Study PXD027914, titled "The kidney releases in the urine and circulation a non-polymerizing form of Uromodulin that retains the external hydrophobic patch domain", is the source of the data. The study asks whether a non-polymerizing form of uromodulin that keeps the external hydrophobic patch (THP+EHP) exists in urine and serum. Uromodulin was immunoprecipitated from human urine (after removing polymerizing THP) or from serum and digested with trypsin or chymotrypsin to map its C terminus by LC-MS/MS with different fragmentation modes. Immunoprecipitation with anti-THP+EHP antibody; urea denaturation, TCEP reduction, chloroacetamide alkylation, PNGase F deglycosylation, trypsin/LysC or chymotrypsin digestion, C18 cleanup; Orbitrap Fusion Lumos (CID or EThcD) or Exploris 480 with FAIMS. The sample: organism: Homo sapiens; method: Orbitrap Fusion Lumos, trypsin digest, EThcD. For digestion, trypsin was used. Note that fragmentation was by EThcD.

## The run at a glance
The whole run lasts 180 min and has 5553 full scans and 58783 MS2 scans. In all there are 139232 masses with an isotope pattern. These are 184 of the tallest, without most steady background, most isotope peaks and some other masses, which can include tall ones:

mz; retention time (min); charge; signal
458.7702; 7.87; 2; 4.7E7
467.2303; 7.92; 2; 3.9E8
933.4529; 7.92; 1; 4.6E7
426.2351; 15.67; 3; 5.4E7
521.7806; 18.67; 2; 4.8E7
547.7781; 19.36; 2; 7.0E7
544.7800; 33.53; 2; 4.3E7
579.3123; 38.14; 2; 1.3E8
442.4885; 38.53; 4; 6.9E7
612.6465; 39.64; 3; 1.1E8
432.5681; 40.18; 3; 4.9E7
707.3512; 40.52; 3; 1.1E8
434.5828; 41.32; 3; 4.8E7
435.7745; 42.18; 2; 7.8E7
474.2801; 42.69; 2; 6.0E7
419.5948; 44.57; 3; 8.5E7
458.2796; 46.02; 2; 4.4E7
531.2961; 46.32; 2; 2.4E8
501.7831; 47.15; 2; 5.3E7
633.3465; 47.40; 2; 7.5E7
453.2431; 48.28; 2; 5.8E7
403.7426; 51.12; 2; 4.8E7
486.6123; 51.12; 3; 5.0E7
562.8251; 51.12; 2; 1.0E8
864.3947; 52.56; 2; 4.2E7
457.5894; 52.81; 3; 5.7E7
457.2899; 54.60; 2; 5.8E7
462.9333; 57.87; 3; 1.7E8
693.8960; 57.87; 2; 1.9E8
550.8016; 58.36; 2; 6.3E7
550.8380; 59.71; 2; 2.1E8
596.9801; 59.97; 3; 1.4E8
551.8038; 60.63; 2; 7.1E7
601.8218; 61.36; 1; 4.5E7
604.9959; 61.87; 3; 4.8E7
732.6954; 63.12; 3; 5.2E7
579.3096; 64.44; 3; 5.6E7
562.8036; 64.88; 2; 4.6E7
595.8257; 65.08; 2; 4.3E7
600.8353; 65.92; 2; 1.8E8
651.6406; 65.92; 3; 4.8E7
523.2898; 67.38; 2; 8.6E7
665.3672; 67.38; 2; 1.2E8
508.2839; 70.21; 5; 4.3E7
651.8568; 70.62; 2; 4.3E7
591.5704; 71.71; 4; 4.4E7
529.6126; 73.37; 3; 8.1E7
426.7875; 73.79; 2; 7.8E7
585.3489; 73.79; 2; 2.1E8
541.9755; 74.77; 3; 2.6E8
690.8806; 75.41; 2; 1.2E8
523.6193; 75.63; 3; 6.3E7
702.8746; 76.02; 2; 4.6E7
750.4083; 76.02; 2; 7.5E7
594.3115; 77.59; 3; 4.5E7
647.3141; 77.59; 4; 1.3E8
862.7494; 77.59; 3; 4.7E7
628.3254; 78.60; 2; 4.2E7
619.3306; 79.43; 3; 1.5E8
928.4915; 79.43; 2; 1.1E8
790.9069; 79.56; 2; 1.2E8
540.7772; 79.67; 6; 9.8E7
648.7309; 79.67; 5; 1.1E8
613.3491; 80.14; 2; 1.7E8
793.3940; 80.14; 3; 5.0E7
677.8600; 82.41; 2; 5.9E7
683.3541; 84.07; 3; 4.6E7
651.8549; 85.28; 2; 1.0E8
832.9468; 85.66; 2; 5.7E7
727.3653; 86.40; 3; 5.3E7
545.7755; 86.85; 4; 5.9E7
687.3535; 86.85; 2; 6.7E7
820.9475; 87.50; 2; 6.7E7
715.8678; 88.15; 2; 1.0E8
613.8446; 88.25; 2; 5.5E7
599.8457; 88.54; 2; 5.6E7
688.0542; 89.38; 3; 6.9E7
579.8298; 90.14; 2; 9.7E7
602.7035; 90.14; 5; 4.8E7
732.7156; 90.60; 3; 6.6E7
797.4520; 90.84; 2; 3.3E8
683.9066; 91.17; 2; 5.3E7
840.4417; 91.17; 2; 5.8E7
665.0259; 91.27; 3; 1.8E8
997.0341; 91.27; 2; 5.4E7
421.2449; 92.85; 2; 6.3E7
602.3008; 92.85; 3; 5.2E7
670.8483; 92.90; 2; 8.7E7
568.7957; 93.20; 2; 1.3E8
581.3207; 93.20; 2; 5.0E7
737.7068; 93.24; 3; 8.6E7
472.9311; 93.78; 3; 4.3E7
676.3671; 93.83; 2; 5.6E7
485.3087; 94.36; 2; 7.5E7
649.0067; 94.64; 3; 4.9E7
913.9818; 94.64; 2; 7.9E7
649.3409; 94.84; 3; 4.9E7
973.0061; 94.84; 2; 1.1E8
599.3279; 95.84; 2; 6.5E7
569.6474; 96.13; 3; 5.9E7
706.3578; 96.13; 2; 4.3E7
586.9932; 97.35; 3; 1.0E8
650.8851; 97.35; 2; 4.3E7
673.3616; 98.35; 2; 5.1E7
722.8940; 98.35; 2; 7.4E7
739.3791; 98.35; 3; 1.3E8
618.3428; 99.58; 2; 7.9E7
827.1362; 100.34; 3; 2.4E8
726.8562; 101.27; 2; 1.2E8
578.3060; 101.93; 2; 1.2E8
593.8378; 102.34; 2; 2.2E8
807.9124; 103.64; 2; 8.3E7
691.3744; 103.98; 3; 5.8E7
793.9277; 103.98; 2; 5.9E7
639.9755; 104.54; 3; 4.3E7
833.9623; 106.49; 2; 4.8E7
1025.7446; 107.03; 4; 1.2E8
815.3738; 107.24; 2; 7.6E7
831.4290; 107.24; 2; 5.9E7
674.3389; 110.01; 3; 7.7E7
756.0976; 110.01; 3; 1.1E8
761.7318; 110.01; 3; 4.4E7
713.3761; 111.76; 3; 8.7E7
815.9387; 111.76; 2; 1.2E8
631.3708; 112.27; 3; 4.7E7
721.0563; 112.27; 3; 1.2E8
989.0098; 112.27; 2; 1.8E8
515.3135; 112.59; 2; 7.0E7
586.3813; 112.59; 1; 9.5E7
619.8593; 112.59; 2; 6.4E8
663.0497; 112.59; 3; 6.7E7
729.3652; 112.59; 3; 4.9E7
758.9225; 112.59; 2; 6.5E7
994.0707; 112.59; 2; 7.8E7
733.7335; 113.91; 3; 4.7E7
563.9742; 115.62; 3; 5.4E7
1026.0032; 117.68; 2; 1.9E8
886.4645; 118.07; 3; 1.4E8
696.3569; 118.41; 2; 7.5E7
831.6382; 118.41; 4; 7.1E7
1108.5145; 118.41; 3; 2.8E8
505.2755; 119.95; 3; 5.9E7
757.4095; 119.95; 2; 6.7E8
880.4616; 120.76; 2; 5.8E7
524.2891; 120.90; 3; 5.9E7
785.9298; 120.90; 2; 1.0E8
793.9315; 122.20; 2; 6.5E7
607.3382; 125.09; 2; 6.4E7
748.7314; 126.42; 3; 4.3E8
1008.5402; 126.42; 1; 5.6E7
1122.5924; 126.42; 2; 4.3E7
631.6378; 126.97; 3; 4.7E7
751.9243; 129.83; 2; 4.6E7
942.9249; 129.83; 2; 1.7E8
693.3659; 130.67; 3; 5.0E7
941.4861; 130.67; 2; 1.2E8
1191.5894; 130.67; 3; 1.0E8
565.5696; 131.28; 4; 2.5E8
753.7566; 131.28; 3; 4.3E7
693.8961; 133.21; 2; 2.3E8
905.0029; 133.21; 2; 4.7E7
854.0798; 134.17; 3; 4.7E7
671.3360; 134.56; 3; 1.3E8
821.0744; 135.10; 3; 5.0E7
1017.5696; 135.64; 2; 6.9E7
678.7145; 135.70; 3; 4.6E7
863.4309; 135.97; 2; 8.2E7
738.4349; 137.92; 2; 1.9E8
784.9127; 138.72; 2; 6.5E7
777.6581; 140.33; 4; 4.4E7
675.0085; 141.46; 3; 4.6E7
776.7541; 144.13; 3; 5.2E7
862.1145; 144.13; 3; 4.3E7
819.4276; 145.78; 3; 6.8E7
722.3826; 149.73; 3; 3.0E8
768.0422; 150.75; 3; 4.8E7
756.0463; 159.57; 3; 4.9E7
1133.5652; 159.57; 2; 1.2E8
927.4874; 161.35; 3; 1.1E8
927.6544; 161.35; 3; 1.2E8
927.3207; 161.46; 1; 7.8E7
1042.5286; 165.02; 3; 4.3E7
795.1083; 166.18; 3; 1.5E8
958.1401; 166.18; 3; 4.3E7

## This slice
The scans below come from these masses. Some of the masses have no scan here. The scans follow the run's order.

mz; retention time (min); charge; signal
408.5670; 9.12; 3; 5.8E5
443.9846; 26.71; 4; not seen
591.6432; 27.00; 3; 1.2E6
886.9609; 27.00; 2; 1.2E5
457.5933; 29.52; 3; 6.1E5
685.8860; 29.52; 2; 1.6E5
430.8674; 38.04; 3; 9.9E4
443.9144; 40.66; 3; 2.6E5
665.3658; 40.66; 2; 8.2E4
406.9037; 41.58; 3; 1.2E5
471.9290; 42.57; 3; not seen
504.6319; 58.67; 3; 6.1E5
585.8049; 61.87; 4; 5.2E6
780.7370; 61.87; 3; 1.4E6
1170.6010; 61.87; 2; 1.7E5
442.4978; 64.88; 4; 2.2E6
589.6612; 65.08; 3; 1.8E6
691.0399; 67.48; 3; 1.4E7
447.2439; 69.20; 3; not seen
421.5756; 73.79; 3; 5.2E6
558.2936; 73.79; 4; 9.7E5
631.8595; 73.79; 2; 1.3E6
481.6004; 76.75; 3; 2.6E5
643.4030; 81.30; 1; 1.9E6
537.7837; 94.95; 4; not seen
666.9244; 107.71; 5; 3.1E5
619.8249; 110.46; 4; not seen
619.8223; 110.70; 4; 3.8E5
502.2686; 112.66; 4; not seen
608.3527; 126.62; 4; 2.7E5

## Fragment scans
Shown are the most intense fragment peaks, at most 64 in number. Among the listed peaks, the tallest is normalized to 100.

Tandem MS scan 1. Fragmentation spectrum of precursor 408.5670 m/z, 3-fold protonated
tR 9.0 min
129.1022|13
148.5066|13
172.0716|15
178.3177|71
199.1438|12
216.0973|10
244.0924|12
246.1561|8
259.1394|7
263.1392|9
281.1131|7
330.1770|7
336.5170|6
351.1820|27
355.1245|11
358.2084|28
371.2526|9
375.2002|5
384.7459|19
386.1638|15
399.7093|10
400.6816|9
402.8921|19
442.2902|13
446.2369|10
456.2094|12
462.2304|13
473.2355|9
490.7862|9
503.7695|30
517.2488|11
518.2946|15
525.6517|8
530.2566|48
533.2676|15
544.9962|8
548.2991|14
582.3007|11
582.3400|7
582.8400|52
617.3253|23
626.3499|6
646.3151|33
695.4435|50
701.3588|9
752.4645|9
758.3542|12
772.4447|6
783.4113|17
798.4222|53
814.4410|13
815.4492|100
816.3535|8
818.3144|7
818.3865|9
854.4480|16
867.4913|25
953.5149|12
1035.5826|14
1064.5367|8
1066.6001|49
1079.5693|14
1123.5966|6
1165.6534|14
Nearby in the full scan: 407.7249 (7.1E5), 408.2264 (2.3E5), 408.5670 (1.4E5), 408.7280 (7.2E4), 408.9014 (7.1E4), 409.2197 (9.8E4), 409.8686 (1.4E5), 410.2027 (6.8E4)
Marked peaks: 384.75 is y7^2+; 490.79 is y9^2+ +PD; 548.30 is y10^2+ +D; 371.25 is z3 +VIR; 442.29 is z4 +A; 695.44 is z6 +RP; 752.46 is z7 +G; 867.49 is z8 +D; 1079.57 is z10 +DP; 456.21 is b4; 358.21 is c3 +KDP; 473.24 is c4 +D; 530.26 is c5 +G; 783.41 is c7 +RP; 854.45 is c8 +A; 953.51 is c9 +V; 1066.60 is c10 +I; 402.89 is p-17^3+
Peptide: KDPDGRPAVIR, probability 99%

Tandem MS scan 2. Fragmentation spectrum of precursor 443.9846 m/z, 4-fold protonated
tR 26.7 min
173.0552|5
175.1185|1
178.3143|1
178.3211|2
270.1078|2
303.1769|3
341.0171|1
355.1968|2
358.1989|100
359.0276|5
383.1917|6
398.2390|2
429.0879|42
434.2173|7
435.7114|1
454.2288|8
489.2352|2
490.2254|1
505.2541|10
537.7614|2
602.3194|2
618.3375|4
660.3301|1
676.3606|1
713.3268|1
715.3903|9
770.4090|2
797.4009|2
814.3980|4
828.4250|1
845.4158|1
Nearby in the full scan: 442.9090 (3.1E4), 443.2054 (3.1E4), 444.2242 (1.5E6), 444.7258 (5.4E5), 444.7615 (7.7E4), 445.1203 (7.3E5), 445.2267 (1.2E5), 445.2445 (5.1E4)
Marked peaks: 175.12 is y1 +R; 303.18 is y2 +Q; 537.76 is y9^2+; 434.22 is z11^3+; 814.40 is y14-17^2+
Peptide: KLSQELNGELKDDQR, probability 90%
Looks chimeric with: GDPLAMQR/2 at m/z 444.22, with 173.06 is b2; 270.11 is b3; 383.19 is b4; 454.23 is b5; 505.25 is y4; 618.34 is y5; 713.33 is b7; 715.39 is y6

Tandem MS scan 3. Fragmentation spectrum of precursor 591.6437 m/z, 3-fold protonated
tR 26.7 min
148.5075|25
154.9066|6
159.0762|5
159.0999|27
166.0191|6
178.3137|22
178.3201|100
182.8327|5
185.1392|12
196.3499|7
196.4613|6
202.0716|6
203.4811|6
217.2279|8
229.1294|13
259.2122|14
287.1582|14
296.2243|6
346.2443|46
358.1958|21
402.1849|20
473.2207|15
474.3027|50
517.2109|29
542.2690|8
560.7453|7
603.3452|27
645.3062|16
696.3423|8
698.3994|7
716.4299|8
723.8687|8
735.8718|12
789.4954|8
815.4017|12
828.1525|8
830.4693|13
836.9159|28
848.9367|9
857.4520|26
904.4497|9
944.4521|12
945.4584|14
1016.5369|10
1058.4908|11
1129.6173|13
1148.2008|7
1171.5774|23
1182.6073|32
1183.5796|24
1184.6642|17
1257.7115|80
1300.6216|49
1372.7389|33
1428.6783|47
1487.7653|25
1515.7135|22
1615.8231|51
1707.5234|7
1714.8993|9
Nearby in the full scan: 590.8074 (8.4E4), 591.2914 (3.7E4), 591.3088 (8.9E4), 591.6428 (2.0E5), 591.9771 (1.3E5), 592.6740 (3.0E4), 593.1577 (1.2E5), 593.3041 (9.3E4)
Marked peaks: 159.10 is z1 +R; 287.16 is z2 +Q; 402.18 is z3 +D; 517.21 is z4 +D; 645.31 is z5 +K; 944.45 is z8 +GEL; 1058.49 is z9 +N; 1171.58 is z10 +L; 1300.62 is z11 +E; 1428.68 is z12 +Q; 1515.71 is z13 +S; 735.87 is b13^2+; 259.21 is c2 +KL; 346.24 is c3 +S; 474.30 is c4 +Q; 603.35 is c5 +E; 716.43 is c6 +L; 830.47 is c7 +N; 1016.54 is c9 +GE; 1129.62 is c10 +L; 1257.71 is c11 +K; 1372.74 is c12 +D; 1487.77 is c13 +D; 1615.82 is c14 +Q; 945.46 is z8+1
Peptide: KLSQELNGELKDDQR, probability 99%

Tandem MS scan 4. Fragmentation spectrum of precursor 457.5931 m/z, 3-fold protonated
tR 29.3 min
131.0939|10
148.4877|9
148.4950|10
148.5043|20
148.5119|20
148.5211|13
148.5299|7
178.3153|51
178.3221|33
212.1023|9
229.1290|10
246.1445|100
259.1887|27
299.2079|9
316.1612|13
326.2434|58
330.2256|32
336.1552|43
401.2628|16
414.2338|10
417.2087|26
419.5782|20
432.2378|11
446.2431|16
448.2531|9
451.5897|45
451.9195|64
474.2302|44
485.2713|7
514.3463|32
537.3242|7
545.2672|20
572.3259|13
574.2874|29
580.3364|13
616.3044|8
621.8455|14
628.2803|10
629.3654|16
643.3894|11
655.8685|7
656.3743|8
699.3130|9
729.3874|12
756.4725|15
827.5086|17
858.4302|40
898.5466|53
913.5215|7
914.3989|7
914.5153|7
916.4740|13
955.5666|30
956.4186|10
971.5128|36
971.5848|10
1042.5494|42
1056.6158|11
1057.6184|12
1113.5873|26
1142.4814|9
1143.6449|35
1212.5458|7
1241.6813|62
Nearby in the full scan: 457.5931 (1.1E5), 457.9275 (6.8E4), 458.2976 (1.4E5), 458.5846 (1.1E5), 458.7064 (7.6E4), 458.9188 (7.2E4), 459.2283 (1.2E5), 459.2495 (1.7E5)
Marked peaks: 971.58 is y10; 580.34 is y12^2+ +ST; 419.58 is y13^3+ +P; 131.09 is z1 +K; 259.19 is z2 +K; 330.23 is z3 +A; 401.26 is z4 +A; 514.35 is z5 +I; 643.39 is z6 +E; 756.47 is z7 +I; 827.51 is z8 +A; 898.55 is z9 +A; 955.57 is z10 +G; 1056.62 is z11 +T; 1143.64 is z12 +S; 572.33 is z12^2+; 212.10 is b2 +NP; 229.13 is c2 +NP; 316.16 is c3 +S; 417.21 is c4 +T; 474.23 is c5 +G; 545.27 is c6 +A; 616.30 is c7 +A; 729.39 is c8 +I; 858.43 is c9 +E; 971.51 is c10 +I; 1042.55 is c11 +A; 1113.59 is c12 +A; 1241.68 is c13 +K; 1057.62 is z11+1; 451.59 is p-18^3+; 451.92 is p-17^3+
Peptide: NPSTGAAIEIAAKK, probability 99%

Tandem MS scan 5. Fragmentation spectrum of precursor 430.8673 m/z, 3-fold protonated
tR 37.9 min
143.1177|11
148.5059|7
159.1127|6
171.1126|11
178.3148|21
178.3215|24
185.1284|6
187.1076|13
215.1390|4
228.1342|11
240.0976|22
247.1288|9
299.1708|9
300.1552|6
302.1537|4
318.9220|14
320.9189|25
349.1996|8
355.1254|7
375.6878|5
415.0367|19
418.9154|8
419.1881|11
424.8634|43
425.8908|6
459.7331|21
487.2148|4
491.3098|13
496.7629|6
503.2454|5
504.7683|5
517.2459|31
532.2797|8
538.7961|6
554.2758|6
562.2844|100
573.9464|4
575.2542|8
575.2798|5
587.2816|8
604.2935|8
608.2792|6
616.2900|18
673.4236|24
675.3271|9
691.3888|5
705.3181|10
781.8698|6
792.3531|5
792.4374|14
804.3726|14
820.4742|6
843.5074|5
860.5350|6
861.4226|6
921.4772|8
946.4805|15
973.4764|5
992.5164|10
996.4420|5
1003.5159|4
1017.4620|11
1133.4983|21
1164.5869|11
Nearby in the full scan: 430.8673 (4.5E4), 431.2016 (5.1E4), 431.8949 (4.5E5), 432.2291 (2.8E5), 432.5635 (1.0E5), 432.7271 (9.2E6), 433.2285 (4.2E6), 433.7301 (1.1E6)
Marked peaks: 302.15 is y5^2+; 375.69 is y6^2+ +F; 459.73 is y8^2+ +PA; 517.25 is y9^2+ +D; 587.28 is z5; 1017.46 is z9; 487.21 is c4; 705.32 is c6 +AF; 792.35 is c7 +S; 996.44 is c9 +GF; 1133.50 is c10 +H; 804.37 is y7-17; 240.10 is b2-18; 355.13 is b3-18; 424.86 is p-18^3+
Peptide: EQDPAFSGFHR, probability 99%

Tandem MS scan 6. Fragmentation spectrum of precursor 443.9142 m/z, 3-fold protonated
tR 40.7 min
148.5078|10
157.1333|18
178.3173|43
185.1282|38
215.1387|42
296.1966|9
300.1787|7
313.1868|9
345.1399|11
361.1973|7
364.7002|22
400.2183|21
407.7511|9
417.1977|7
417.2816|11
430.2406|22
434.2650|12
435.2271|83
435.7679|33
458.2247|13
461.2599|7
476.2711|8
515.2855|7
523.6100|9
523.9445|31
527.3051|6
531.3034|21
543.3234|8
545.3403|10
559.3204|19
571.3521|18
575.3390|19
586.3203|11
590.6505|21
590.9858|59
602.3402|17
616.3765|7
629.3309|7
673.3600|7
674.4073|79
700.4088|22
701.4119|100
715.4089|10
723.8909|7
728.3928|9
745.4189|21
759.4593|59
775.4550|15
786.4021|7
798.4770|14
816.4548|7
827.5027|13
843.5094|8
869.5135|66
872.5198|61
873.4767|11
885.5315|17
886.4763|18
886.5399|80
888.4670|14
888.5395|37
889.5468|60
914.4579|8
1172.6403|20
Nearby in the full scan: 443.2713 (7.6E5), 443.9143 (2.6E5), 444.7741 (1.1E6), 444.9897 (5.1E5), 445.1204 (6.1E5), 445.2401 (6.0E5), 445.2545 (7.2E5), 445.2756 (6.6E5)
Marked peaks: 361.20 is y2 +WR; 531.30 is y4 +GL; 602.34 is y5 +A; 515.29 is z4; 586.32 is z5 +A; 786.40 is z7 +AE; 914.46 is z8 +Q; 300.18 is b6^2+; 728.39 is b7 +E; 364.70 is b7^2+; 400.22 is b8^2+ +A; 417.28 is c4; 545.34 is c5 +Q; 616.38 is c6 +A; 745.42 is c7 +E; 816.45 is c8 +A; 873.48 is c9 +G; 1172.64 is c11 +LW
Peptide: KTVAQAEAGLWR, probability 98%
Looks chimeric with: ITVVLSEK/2 at m/z 444.77, with 215.14 is b2; 476.27 is y4; 575.34 is y5; 674.41 is y6; 775.46 is y7

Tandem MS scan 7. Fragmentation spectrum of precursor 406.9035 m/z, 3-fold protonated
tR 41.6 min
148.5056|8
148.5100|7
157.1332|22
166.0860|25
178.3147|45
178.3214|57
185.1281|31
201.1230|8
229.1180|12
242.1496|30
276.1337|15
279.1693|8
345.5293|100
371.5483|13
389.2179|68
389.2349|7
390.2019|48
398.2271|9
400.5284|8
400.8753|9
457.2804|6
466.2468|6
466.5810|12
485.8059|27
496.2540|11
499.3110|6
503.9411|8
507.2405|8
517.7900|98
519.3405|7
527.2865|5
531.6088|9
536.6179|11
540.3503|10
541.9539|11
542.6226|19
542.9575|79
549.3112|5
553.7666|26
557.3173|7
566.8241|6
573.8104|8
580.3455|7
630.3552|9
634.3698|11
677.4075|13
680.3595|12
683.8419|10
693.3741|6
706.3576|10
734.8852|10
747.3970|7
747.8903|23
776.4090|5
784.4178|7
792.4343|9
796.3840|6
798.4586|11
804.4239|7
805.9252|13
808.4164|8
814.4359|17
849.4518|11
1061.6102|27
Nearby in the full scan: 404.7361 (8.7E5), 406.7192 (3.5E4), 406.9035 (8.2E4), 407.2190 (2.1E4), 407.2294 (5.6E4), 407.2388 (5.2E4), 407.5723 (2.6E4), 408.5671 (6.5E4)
Marked peaks: 517.79 is y9^2+; 345.53 is y9^3+; 680.36 is z6; 808.42 is z7 +Q; 185.13 is b2 +AL; 540.35 is c5; 677.41 is c6 +H; 792.43 is c7 +D; 849.45 is c8 +G; 1061.61 is c10 +VI; 157.13 is a2
Peptide: ALPLQHDGVIR, probability 99%

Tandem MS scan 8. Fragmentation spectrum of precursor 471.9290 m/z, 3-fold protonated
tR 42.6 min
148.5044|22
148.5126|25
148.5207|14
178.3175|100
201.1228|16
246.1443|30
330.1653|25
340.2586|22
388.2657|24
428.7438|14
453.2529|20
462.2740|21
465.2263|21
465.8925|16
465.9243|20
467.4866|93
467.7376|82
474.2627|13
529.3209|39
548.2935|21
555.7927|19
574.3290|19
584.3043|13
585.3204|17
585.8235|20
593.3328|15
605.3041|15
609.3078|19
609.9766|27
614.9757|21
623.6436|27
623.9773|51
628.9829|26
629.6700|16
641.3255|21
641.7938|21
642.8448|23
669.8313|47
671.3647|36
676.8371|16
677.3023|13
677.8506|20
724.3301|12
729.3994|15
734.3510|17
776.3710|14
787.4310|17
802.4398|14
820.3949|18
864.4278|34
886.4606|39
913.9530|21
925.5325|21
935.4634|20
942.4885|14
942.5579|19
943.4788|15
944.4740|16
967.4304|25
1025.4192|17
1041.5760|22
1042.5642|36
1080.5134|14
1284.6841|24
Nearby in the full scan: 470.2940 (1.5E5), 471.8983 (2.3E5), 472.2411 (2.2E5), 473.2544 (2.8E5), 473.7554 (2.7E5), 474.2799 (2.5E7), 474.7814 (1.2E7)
Marked peaks: 802.44 is y7; 593.33 is y11^2+; 529.32 is z4; 729.40 is z6 +AE; 1041.58 is z10; 585.32 is z11^2+ +Q; 246.14 is c2 +LD; 886.46 is c9; 1042.56 is c10 +R; 1284.68 is c12 +LE; 642.84 is c12^2+; 787.43 is z7+1; 201.12 is a2; 465.92 is p-18^3+; 585.82 is z11^2+ isotope
Peptide: LDQAIAGAERLEK, probability 99%

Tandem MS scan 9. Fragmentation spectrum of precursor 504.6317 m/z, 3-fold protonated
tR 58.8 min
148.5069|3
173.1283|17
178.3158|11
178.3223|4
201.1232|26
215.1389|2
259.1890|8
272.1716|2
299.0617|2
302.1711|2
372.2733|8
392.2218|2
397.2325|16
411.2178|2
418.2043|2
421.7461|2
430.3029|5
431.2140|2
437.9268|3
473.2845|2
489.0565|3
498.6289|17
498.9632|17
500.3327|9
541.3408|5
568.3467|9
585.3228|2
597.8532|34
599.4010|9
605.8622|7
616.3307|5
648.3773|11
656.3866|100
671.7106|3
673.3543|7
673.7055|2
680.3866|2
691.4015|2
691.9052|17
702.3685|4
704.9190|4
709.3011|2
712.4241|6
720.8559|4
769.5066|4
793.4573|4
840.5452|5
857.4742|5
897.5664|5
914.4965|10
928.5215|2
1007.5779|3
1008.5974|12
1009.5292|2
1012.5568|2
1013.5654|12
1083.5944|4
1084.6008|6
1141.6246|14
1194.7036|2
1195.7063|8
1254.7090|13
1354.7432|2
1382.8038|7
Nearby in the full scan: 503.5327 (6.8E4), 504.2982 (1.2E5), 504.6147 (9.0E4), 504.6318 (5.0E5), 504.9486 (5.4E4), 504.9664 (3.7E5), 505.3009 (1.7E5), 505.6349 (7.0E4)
Marked peaks: 541.34 is y12^2+; 605.86 is y13^2+ +E; 656.39 is y14^2+ +T; 437.93 is y14^3+; 259.19 is z2 +KK; 372.27 is z3 +I; 500.33 is z5 +AG; 599.40 is z6 +V; 769.51 is z8 +LG; 840.55 is z9 +A; 897.57 is z10 +G; 1194.70 is z13 +EPA; 597.85 is z13^2+; 648.38 is z14^2+ +T; 704.92 is z15^2+ +I; 201.12 is b2 +SI; 302.17 is b3 +T; 431.21 is b4 +E; 616.33 is c6; 673.35 is c7 +G; 857.47 is c9 +AL; 914.50 is c10 +G; 1013.57 is c11 +V; 1084.60 is c12 +A; 1141.62 is c13 +G; 1254.71 is c14 +I; 1382.80 is c15 +K; 691.91 is c15^2+; 430.30 is z4+1; 1195.71 is z13+1; 1012.56 is c11-1; 1083.59 is c12-1; 173.13 is a2; 498.63 is p-18^3+; 215.14 is internal-IT; 498.96 is p-18^3+ isotope
Peptide: SITEPAGALGVAGIKK, probability 99%

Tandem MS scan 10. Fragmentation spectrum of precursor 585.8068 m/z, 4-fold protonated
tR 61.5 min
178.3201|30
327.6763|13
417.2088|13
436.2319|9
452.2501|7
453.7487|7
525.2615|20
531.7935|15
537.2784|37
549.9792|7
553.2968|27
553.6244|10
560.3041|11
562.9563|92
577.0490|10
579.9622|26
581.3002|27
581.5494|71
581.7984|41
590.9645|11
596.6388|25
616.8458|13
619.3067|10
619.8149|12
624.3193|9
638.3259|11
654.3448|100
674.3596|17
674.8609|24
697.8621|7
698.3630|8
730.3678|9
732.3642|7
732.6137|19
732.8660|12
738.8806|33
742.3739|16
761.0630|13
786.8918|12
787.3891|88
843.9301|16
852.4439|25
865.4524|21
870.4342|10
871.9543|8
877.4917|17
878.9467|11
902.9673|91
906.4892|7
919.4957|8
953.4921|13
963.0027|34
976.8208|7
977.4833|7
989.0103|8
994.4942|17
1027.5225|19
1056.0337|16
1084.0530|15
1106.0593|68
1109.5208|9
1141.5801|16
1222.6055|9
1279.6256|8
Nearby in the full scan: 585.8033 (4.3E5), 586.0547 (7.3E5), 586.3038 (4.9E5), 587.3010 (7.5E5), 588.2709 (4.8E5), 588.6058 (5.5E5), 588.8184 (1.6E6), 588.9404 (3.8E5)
Marked peaks: 452.25 is y4; 553.30 is y5 +T; 654.34 is y6 +T; 327.68 is y6^2+; 619.81 is y11^2+; 697.86 is y13^2+ +VG; 436.23 is z4; 537.28 is z5 +T; 638.33 is z6 +T; 865.45 is z8 +NI; 994.49 is z9 +E; 1109.52 is z10 +D; 1222.61 is z11 +I; 1279.63 is z12 +G; 786.89 is z15^2+ +HGV; 963.00 is z18^2+ +RPV; 1027.52 is z19^2+ +E; 1056.03 is z20^2+ +G; 742.37 is z21^3+ +N; 730.37 is b14^2+; 787.39 is b15^2+ +N; 525.26 is b15^3+; 843.93 is b16^2+ +I; 562.96 is b16^3+; 596.64 is b17^3+ +T; 417.21 is c4; 906.49 is c8; 453.75 is c8^2+; 531.79 is c10^2+ +GV; 560.30 is c11^2+ +G; 616.85 is c12^2+ +I; 674.36 is c13^2+ +D; 738.88 is c14^2+ +E; 852.44 is c16^2+ +NI; 902.97 is c17^2+ +T; 953.49 is c18^2+ +T; 989.01 is c19^2+ +A; 1106.06 is c21^2+ +SF; 581.30 is p-18^4+; 581.55 is p-17^4+; 581.80 is p-17^4+ isotope; 674.86 is c13^2+ isotope; 698.36 is y13^2+ isotope
Peptide: VNGERPVHGVGIDENITTASFK, probability 99%

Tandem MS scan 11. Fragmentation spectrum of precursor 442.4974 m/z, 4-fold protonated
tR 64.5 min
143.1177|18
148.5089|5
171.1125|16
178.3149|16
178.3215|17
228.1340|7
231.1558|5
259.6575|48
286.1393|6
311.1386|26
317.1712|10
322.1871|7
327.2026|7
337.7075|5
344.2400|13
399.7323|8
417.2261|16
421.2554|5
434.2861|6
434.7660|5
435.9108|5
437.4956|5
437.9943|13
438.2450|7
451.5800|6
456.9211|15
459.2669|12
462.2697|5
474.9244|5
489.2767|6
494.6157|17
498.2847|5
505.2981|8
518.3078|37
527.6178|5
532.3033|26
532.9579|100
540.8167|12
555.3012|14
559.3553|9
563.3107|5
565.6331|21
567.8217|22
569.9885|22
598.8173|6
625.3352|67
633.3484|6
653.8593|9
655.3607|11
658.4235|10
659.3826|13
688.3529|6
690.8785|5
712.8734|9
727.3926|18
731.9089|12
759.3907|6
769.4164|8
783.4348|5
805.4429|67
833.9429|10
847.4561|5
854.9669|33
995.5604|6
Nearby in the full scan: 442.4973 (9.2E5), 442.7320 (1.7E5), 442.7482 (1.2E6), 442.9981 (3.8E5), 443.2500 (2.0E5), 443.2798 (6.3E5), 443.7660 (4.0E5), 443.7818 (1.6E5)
Marked peaks: 322.19 is y2 +FR; 421.26 is y3 +V; 518.31 is y4 +P; 259.66 is y4^2+; 317.17 is y5^2+ +D; 563.31 is y10^2+; 688.35 is z6; 759.39 is z7 +A; 555.30 is z10^2+ +RPP; 598.82 is z11^2+ +S; 655.36 is z12^2+ +L; 712.87 is z13^2+ +D; 769.42 is z14^2+ +L; 399.73 is b7^2+; 532.30 is b10^2+ +PPA; 567.82 is b11^2+ +A; 625.34 is b12^2+ +D; 417.23 is b12^3+; 231.16 is c2 +RG; 344.24 is c3 +L; 459.27 is c4 +D; 659.38 is c6 +LS; 505.30 is c9^2+ +RPP; 540.82 is c10^2+ +A; 731.91 is c14^2+; 805.44 is c15^2+ +F; 437.99 is p-18^4+; 143.12 is internal-GL-28; 171.11 is internal-GL; 286.14 is internal-GLD; 438.25 is internal-SRPP
Peptide: RGLDLSRPPAADPVFR, probability 99%

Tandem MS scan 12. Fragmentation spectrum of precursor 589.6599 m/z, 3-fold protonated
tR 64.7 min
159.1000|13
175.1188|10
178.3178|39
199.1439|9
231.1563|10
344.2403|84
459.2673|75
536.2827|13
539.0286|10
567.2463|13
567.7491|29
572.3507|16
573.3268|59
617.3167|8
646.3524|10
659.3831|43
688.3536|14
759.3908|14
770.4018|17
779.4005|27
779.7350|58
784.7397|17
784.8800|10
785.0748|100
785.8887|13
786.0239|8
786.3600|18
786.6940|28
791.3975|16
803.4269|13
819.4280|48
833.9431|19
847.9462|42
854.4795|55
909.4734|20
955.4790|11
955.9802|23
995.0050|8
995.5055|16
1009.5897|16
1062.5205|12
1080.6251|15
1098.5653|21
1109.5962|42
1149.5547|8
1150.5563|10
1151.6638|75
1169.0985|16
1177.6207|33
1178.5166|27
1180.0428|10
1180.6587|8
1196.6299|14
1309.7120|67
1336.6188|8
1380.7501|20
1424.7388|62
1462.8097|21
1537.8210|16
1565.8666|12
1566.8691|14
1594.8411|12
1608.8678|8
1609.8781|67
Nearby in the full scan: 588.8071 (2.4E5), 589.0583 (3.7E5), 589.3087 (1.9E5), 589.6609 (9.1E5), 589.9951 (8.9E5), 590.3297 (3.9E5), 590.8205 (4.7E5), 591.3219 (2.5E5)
The same neutral mass as scan 11, in a different charge state and at about the same time. Recurring here: scan 11's c2, c3, c4, c6, z6 and z7.
Marked peaks: 175.12 is y1 +R; 159.10 is z1 +R; 617.32 is z5; 688.35 is z6 +A; 759.39 is z7 +A; 1109.60 is z10 +RPP; 1196.63 is z11 +S; 1309.71 is z12 +L; 1424.74 is z13 +D; 1537.82 is z14 +L; 1594.84 is z15 +G; 231.16 is c2 +RG; 344.24 is c3 +L; 459.27 is c4 +D; 572.35 is c5 +L; 659.38 is c6 +S; 1009.59 is c9 +RPP; 1080.63 is c10 +A; 1151.66 is c11 +A; 1462.81 is c14 +DPV; 1609.88 is c15 +F; 1608.87 is c15-1
Peptide: RGLDLSRPPAADPVFR, probability 99%

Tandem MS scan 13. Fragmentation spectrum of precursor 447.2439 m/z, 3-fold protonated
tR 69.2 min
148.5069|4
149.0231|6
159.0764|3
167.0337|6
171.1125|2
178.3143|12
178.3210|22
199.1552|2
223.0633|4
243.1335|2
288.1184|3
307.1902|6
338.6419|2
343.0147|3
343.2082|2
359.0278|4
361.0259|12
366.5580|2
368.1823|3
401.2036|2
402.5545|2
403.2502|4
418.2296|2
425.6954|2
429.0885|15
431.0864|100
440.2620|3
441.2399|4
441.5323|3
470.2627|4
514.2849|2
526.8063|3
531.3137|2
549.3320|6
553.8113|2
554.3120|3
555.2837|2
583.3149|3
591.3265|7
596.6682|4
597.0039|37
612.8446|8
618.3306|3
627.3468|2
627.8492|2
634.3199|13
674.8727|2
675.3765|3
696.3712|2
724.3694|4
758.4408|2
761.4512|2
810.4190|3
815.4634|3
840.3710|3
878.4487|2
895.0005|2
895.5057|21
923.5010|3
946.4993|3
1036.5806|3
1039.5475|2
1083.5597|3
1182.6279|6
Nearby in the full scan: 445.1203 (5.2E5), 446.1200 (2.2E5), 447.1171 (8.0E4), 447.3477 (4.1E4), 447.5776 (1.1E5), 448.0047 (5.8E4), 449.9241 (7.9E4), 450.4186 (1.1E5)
Marked peaks: 470.26 is y8^2+; 526.81 is y9^2+ +L; 591.33 is y10^2+ +E; 696.37 is z6; 810.42 is z7 +N; 923.50 is z8 +L; 1036.58 is z9 +L; 159.08 is b2 +TG; 288.12 is b3 +E; 401.20 is b4 +L; 514.28 is b5 +L; 418.23 is c4; 531.31 is c5 +L; 758.44 is c7 +NL; 815.46 is c8 +G; 946.50 is c9 +M; 1083.56 is c10 +H; 1182.63 is c11 +V; 441.24 is p-18^3+
Peptide: TGELLNLGMHVR, probability 99%

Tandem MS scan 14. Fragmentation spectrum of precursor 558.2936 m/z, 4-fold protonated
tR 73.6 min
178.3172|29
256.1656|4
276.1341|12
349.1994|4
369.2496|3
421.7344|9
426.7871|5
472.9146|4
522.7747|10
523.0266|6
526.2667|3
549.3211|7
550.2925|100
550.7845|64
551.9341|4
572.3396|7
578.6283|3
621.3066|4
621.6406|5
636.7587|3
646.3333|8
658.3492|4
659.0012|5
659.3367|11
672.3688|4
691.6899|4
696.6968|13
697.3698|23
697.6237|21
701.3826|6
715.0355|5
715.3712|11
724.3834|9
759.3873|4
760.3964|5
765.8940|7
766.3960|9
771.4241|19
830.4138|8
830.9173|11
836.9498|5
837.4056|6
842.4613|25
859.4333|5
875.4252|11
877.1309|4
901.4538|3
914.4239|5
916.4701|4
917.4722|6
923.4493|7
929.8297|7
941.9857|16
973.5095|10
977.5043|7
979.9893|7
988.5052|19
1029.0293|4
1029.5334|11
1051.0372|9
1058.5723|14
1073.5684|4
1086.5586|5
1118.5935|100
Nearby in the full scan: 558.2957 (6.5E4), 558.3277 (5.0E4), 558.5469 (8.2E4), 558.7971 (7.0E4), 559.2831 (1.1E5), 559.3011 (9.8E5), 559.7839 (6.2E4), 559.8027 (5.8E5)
Marked peaks: nothing assigned
Peptide: none found

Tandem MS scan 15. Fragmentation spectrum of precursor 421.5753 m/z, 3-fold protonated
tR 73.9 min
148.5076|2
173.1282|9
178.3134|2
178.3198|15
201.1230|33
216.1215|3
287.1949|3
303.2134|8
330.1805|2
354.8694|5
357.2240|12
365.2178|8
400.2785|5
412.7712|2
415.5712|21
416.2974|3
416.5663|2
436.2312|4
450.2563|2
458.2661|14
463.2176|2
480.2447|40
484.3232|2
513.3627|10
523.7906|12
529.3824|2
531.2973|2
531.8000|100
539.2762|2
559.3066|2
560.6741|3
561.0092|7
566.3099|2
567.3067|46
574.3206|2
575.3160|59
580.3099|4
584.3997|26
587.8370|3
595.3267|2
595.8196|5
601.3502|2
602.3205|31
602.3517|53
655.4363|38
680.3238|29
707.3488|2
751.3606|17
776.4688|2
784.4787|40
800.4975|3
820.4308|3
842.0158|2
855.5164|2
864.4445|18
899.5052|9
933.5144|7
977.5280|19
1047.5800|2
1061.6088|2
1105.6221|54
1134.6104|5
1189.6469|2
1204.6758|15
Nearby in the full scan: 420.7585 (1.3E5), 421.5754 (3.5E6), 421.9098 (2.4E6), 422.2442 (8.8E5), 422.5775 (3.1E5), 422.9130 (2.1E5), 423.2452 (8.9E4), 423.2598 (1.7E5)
Marked peaks: 303.21 is y2 +KR; 416.30 is y3 +L; 529.38 is y4 +I; 800.50 is y7 +EAA; 458.27 is y8^2+ +D; 531.80 is y9^2+ +F; 354.87 is y9^3+; 575.32 is y10^2+ +S; 287.19 is z2 +KR; 400.28 is z3 +L; 513.36 is z4 +I; 584.40 is z5 +A; 655.44 is z6 +A; 784.48 is z7 +E; 899.51 is z8 +D; 450.26 is z8^2+; 523.79 is z9^2+ +F; 567.31 is z10^2+ +S; 201.12 is b2 +LS; 463.22 is b4 +FD; 365.22 is c3 +LSF; 480.24 is c4 +D; 680.32 is c6 +EA; 751.36 is c7 +A; 864.44 is c8 +I; 977.53 is c9 +L; 1105.62 is c10 +K; 566.31 is y10-18^2+; 1047.58 is z9+1; 1134.61 is z10+1; 330.18 is b3-18; 173.13 is a2; 415.57 is p-18^3+
Peptide: LSFDEAAILKR, probability 99%

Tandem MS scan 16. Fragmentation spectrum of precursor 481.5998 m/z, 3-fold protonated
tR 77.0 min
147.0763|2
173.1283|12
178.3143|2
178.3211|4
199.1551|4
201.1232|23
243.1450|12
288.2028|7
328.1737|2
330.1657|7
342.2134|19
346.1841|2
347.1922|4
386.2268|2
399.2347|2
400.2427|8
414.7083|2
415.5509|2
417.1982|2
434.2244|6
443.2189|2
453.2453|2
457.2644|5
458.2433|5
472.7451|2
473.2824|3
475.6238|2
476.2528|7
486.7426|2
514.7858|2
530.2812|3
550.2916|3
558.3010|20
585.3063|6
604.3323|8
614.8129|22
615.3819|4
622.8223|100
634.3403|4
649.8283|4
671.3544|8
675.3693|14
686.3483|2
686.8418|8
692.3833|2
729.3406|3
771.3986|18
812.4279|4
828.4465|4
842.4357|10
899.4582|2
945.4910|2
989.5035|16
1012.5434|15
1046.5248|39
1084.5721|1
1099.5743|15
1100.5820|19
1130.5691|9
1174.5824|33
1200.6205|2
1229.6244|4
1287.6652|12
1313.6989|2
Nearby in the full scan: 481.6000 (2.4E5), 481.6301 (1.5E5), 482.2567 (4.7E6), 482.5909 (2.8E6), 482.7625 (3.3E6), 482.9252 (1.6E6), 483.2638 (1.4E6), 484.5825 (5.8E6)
Marked peaks: 615.38 is y6; 1100.58 is y11; 1084.57 is z11; 729.34 is b8; 1200.62 is c13; 1313.70 is c14 +I; 585.31 is y12-18^2+
Peptide: AALSDEAAVGGLQIK, probability 60%; or AALSDEAAVGGLQLK, probability 20%
I/L variants: identical fragment masses.
Looks chimeric with: SLESLSHAFGQIR/3 at m/z 482.26, with 201.12 is b2; 288.20 is y2; 330.17 is b3; 417.20 is b4; 473.28 is y4; 530.28 is b5; 828.45 is y7

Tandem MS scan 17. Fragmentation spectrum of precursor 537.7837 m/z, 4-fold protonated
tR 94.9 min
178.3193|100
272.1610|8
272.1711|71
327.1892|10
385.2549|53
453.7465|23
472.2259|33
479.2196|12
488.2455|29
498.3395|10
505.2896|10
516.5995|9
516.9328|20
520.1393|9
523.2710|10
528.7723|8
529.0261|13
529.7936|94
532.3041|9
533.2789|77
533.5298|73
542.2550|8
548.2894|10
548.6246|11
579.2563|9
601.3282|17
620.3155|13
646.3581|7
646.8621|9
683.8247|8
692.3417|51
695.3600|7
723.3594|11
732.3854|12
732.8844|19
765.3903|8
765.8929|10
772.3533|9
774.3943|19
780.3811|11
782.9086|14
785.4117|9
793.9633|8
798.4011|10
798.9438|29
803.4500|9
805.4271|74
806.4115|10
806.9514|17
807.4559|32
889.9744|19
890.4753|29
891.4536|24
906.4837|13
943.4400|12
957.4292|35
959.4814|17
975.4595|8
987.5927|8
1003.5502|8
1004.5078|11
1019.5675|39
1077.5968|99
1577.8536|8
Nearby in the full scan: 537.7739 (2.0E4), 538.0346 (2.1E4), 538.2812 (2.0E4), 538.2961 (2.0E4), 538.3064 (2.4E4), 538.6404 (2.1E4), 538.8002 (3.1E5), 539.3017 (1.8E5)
Marked peaks: 272.17 is y2 +PR; 488.25 is y4 +TD; 601.33 is y5 +L; 472.23 is z4; 959.48 is z17^2+; 695.36 is b12^2+; 774.39 is b14^2+ +GT; 516.60 is b14^3+; 803.45 is c7; 532.30 is c9^2+ +LF; 646.36 is c11^2+ +DL; 732.39 is c13^2+ +DG; 782.91 is c14^2+ +T; 889.97 is c16^2+ +LT; 765.39 is b14-18^2+; 533.28 is p-18^4+; 533.53 is p-17^4+; 272.16 is internal-GTL; 646.86 is c11^2+ isotope; 732.88 is c13^2+ isotope; 765.89 is b14-18^2+ isotope; 890.48 is c16^2+ isotope
Peptide: TLHHPTVLFDLDGTLTDPR, probability 99%

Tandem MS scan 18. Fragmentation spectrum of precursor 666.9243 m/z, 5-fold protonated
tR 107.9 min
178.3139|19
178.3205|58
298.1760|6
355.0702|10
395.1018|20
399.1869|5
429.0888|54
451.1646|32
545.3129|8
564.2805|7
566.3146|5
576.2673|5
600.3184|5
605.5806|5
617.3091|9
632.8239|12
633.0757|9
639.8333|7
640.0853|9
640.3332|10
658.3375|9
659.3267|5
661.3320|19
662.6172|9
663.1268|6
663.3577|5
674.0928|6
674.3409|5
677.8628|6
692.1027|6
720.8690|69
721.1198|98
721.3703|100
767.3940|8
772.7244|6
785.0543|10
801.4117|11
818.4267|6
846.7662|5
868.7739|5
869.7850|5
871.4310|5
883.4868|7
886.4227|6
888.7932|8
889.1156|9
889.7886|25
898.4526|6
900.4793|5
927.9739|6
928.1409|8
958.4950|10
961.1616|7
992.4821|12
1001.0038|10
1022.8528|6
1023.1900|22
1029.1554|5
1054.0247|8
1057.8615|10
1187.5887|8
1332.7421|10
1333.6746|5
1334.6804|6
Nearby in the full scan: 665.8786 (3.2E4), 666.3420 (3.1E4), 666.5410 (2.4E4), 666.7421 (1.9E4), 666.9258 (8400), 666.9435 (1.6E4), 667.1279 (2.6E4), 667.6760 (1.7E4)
Marked peaks: nothing assigned
Peptide: no confident match

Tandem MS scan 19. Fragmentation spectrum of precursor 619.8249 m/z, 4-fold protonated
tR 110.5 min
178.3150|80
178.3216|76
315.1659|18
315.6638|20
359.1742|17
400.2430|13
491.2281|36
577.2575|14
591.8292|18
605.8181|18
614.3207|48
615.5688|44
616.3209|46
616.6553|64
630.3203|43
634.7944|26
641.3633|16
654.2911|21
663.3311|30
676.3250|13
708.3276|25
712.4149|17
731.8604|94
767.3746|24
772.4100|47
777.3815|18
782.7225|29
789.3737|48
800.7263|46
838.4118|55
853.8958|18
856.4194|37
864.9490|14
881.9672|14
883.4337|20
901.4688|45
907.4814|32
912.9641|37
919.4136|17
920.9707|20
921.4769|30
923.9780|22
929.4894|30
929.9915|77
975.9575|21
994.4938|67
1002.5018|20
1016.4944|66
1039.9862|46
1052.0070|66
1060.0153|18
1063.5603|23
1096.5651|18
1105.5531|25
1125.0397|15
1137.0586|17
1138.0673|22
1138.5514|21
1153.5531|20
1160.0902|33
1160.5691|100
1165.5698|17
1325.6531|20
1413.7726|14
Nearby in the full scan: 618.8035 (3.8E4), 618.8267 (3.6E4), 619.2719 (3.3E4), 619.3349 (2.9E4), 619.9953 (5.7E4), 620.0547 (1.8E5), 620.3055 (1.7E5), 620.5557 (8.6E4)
Marked peaks: 630.32 is y5; 315.66 is y5^2+; 883.43 is z16^2+; 1105.55 is z20^2+; 923.98 is b17^2+; 616.32 is b17^3+; 712.41 is c6; 881.97 is c16^2+; 1160.09 is c21^2+; 615.57 is p-17^4+; 616.66 is b17^3+ isotope
Peptide: HISPFLLLDHAGPAEFTPTEQR, probability 60%

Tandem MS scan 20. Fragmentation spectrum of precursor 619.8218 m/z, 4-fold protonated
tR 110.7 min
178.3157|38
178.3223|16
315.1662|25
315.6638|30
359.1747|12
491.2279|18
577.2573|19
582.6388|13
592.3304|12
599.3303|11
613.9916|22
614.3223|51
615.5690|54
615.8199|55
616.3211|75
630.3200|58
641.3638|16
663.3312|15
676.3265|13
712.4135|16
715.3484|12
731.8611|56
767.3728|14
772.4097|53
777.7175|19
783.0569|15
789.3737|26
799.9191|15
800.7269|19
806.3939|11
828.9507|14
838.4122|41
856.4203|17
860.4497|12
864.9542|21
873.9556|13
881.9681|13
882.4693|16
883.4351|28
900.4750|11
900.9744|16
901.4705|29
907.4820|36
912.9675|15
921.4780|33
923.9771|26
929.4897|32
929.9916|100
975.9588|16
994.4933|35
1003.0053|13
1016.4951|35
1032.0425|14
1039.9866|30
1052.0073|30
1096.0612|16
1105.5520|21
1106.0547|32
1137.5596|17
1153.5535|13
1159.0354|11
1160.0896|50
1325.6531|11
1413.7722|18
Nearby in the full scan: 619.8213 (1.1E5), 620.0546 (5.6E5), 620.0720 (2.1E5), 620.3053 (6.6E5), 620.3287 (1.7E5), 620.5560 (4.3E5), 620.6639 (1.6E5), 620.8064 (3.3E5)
Marked peaks: 630.32 is y5; 315.66 is y5^2+; 715.35 is z6; 883.44 is z16^2+; 1105.55 is z20^2+; 799.92 is b15^2+; 582.64 is b16^3+ +F; 923.98 is b17^2+ +T; 616.32 is b17^3+; 599.33 is c5; 712.41 is c6 +L; 881.97 is c16^2+; 1096.06 is c20^2+; 1160.09 is c21^2+ +Q; 615.57 is p-17^4+; 615.82 is p-17^4+ isotope; 882.47 is c16^2+ isotope; 1106.05 is z20^2+ isotope
Peptide: HISPFLLLDHAGPAEFTPTEQR, probability 90%
Looks chimeric with: NSLPPVVYQALVDNSNK/3 at m/z 619.99, with 315.17 is b3; 577.26 is y5; 676.33 is y6; 860.45 is y8

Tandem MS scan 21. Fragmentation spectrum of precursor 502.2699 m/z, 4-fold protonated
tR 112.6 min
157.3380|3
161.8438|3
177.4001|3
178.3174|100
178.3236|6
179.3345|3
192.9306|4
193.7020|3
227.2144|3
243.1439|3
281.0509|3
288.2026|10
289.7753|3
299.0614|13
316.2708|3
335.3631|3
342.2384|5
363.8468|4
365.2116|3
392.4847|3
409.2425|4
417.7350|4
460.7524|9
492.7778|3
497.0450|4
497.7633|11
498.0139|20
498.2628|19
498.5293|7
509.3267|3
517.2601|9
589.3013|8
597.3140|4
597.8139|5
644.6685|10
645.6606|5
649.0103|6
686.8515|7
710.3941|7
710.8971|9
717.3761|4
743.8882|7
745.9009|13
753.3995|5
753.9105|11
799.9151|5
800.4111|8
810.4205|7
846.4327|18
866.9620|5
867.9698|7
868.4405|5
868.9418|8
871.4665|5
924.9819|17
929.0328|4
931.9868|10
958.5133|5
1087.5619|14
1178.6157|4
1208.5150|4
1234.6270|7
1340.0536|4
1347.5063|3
Marked peaks: 288.20 is y2 +IR; 597.31 is y9^2+; 710.39 is y11^2+ +LL; 753.91 is y12^2+ +S; 409.24 is z3 +HIR; 460.75 is z7^2+; 589.30 is z9^2+ +QE; 745.90 is z12^2+ +SLL; 810.42 is z13^2+ +E; 866.96 is z14^2+ +L; 517.26 is c4; 717.38 is c6 +SL; 958.51 is c8 +LQ; 1087.56 is c9 +E; 1234.63 is c10 +F; 799.92 is c13^2+ +HIN; 868.44 is c14^2+ +H; 924.98 is c15^2+ +I; 497.76 is p-18^4+; 498.01 is p-17^4+; 498.26 is p-17^4+ isotope; 597.81 is y9^2+ isotope; 710.90 is y11^2+ isotope; 800.41 is c13^2+ isotope; 868.94 is c14^2+ isotope
Peptide: QELESLLQEFHINHIR, probability 90%

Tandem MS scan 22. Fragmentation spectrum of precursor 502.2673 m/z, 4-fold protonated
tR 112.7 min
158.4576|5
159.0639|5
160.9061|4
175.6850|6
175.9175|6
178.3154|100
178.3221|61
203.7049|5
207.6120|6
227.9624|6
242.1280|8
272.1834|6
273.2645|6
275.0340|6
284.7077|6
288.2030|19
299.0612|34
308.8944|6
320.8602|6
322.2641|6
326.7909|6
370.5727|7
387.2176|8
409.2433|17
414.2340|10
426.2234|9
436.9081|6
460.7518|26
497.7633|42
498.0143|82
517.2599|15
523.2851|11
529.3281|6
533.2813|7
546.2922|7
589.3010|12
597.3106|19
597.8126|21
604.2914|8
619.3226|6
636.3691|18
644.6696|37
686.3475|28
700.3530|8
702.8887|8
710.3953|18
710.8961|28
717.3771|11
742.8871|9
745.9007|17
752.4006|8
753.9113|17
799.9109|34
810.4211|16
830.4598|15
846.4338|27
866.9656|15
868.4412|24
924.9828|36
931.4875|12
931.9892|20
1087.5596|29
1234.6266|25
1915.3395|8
Same precursor as scan 21 and at about the same time. The peaks in common include scan 21's y11^2+, y12^2+, z3, z7^2+, z9^2+, z12^2+, z13^2+ and z14^2+.
Marked peaks: 288.20 is y2 +IR; 533.28 is y8^2+; 597.31 is y9^2+ +Q; 710.40 is y11^2+ +LL; 753.91 is y12^2+ +S; 272.18 is z2 +IR; 409.24 is z3 +H; 523.29 is z4 +N; 636.37 is z5 +I; 387.22 is z6^2+ +H; 460.75 is z7^2+ +F; 589.30 is z9^2+ +QE; 745.90 is z12^2+ +SLL; 810.42 is z13^2+ +E; 866.97 is z14^2+ +L; 931.49 is z15^2+ +E; 700.35 is b6; 517.26 is c4; 604.29 is c5 +S; 717.38 is c6 +L; 830.46 is c7 +L; 1087.56 is c9 +QE; 1234.63 is c10 +F; 686.35 is c11^2+ +H; 742.89 is c12^2+ +I; 799.91 is c13^2+ +N; 868.44 is c14^2+ +H; 924.98 is c15^2+ +I; 497.76 is p-18^4+; 498.01 is p-17^4+; 597.81 is y9^2+ isotope; 710.90 is y11^2+ isotope; 931.99 is z15^2+ isotope
Peptide: QELESLLQEFHINHIR, probability 99%

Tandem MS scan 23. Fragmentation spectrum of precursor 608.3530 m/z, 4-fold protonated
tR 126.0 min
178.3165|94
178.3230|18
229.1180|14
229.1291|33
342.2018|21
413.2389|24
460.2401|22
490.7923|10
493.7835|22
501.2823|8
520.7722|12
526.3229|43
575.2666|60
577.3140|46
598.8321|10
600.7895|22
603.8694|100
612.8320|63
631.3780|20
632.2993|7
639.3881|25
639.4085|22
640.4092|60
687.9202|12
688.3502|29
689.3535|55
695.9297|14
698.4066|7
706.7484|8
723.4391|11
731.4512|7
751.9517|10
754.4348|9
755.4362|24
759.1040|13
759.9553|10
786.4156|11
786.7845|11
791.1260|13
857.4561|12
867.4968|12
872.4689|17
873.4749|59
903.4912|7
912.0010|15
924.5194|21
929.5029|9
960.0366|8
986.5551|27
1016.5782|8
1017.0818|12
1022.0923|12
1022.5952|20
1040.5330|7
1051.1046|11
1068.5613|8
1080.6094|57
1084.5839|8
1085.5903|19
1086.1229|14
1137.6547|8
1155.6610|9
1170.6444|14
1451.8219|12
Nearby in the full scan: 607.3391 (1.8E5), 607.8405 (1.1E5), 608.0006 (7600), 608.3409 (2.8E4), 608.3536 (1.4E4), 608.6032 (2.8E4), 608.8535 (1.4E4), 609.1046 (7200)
Marked peaks: 603.87 is y11^2+; 639.39 is y12^2+ +A; 695.93 is y13^2+ +L; 731.45 is y14^2+ +A; 759.96 is y15^2+ +G; 1137.65 is y23^2+; 698.41 is z6; 490.79 is z9^2+ +KPG; 631.38 is z12^2+ +API; 687.92 is z13^2+ +L; 723.44 is z14^2+ +A; 751.95 is z15^2+ +G; 1022.09 is z20^2+; 1086.12 is z22^2+ +AG; 1040.53 is b12; 632.30 is c7; 929.50 is c10 +LIA; 1170.64 is c13 +GAL; 1451.82 is c16 +API; 867.50 is c19^2+ +KPG; 924.52 is c20^2+ +N; 960.04 is c21^2+ +A; 1016.58 is c22^2+ +L; 1080.61 is c23^2+ +Q; 857.46 is c9-1; 1017.08 is c22^2+ isotope; 1022.60 is z20^2+ isotope
Peptide: GVSAGDQLIAGALAPIKPGNALQLR, probability 99%
Looks chimeric with: DIIALLDPESK/2 at m/z 607.34, with 229.12 is b2; 342.20 is b3; 413.24 is b4; 460.24 is y4; 526.32 is b5; 575.27 is y5; 639.41 is b6; 688.35 is y6; 754.43 is b7; 872.47 is y8

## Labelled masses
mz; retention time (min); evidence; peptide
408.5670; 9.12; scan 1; KDPDGRPAVIR
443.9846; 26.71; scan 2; KLSQELNGELKDDQR
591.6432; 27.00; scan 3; KLSQELNGELKDDQR
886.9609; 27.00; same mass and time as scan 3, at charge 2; KLSQELNGELKDDQR
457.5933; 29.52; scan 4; NPSTGAAIEIAAKK
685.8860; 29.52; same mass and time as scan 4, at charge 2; NPSTGAAIEIAAKK
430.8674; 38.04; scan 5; EQDPAFSGFHR
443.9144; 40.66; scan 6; KTVAQAEAGLWR
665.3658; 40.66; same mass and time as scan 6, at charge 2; KTVAQAEAGLWR
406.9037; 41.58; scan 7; ALPLQHDGVIR
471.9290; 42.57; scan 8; LDQAIAGAERLEK
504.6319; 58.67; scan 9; SITEPAGALGVAGIKK
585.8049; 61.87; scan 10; VNGERPVHGVGIDENITTASFK
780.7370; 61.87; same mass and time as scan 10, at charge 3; VNGERPVHGVGIDENITTASFK
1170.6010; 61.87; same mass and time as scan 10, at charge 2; VNGERPVHGVGIDENITTASFK
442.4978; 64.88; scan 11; RGLDLSRPPAADPVFR
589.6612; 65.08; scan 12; RGLDLSRPPAADPVFR
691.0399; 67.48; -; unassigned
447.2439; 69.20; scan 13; TGELLNLGMHVR
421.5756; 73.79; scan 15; LSFDEAAILKR
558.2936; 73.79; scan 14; unassigned
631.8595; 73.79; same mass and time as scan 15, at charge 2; LSFDEAAILKR
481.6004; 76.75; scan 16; AALSDEAAVGGLQIK (I or L uncertain)
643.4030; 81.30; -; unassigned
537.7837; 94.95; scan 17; TLHHPTVLFDLDGTLTDPR
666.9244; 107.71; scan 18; unassigned
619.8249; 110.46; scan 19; HISPFLLLDHAGPAEFTPTEQR (uncertain)
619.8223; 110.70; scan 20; HISPFLLLDHAGPAEFTPTEQR
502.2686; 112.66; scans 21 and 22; QELESLLQEFHINHIR
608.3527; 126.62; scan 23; GVSAGDQLIAGALAPIKPGNALQLR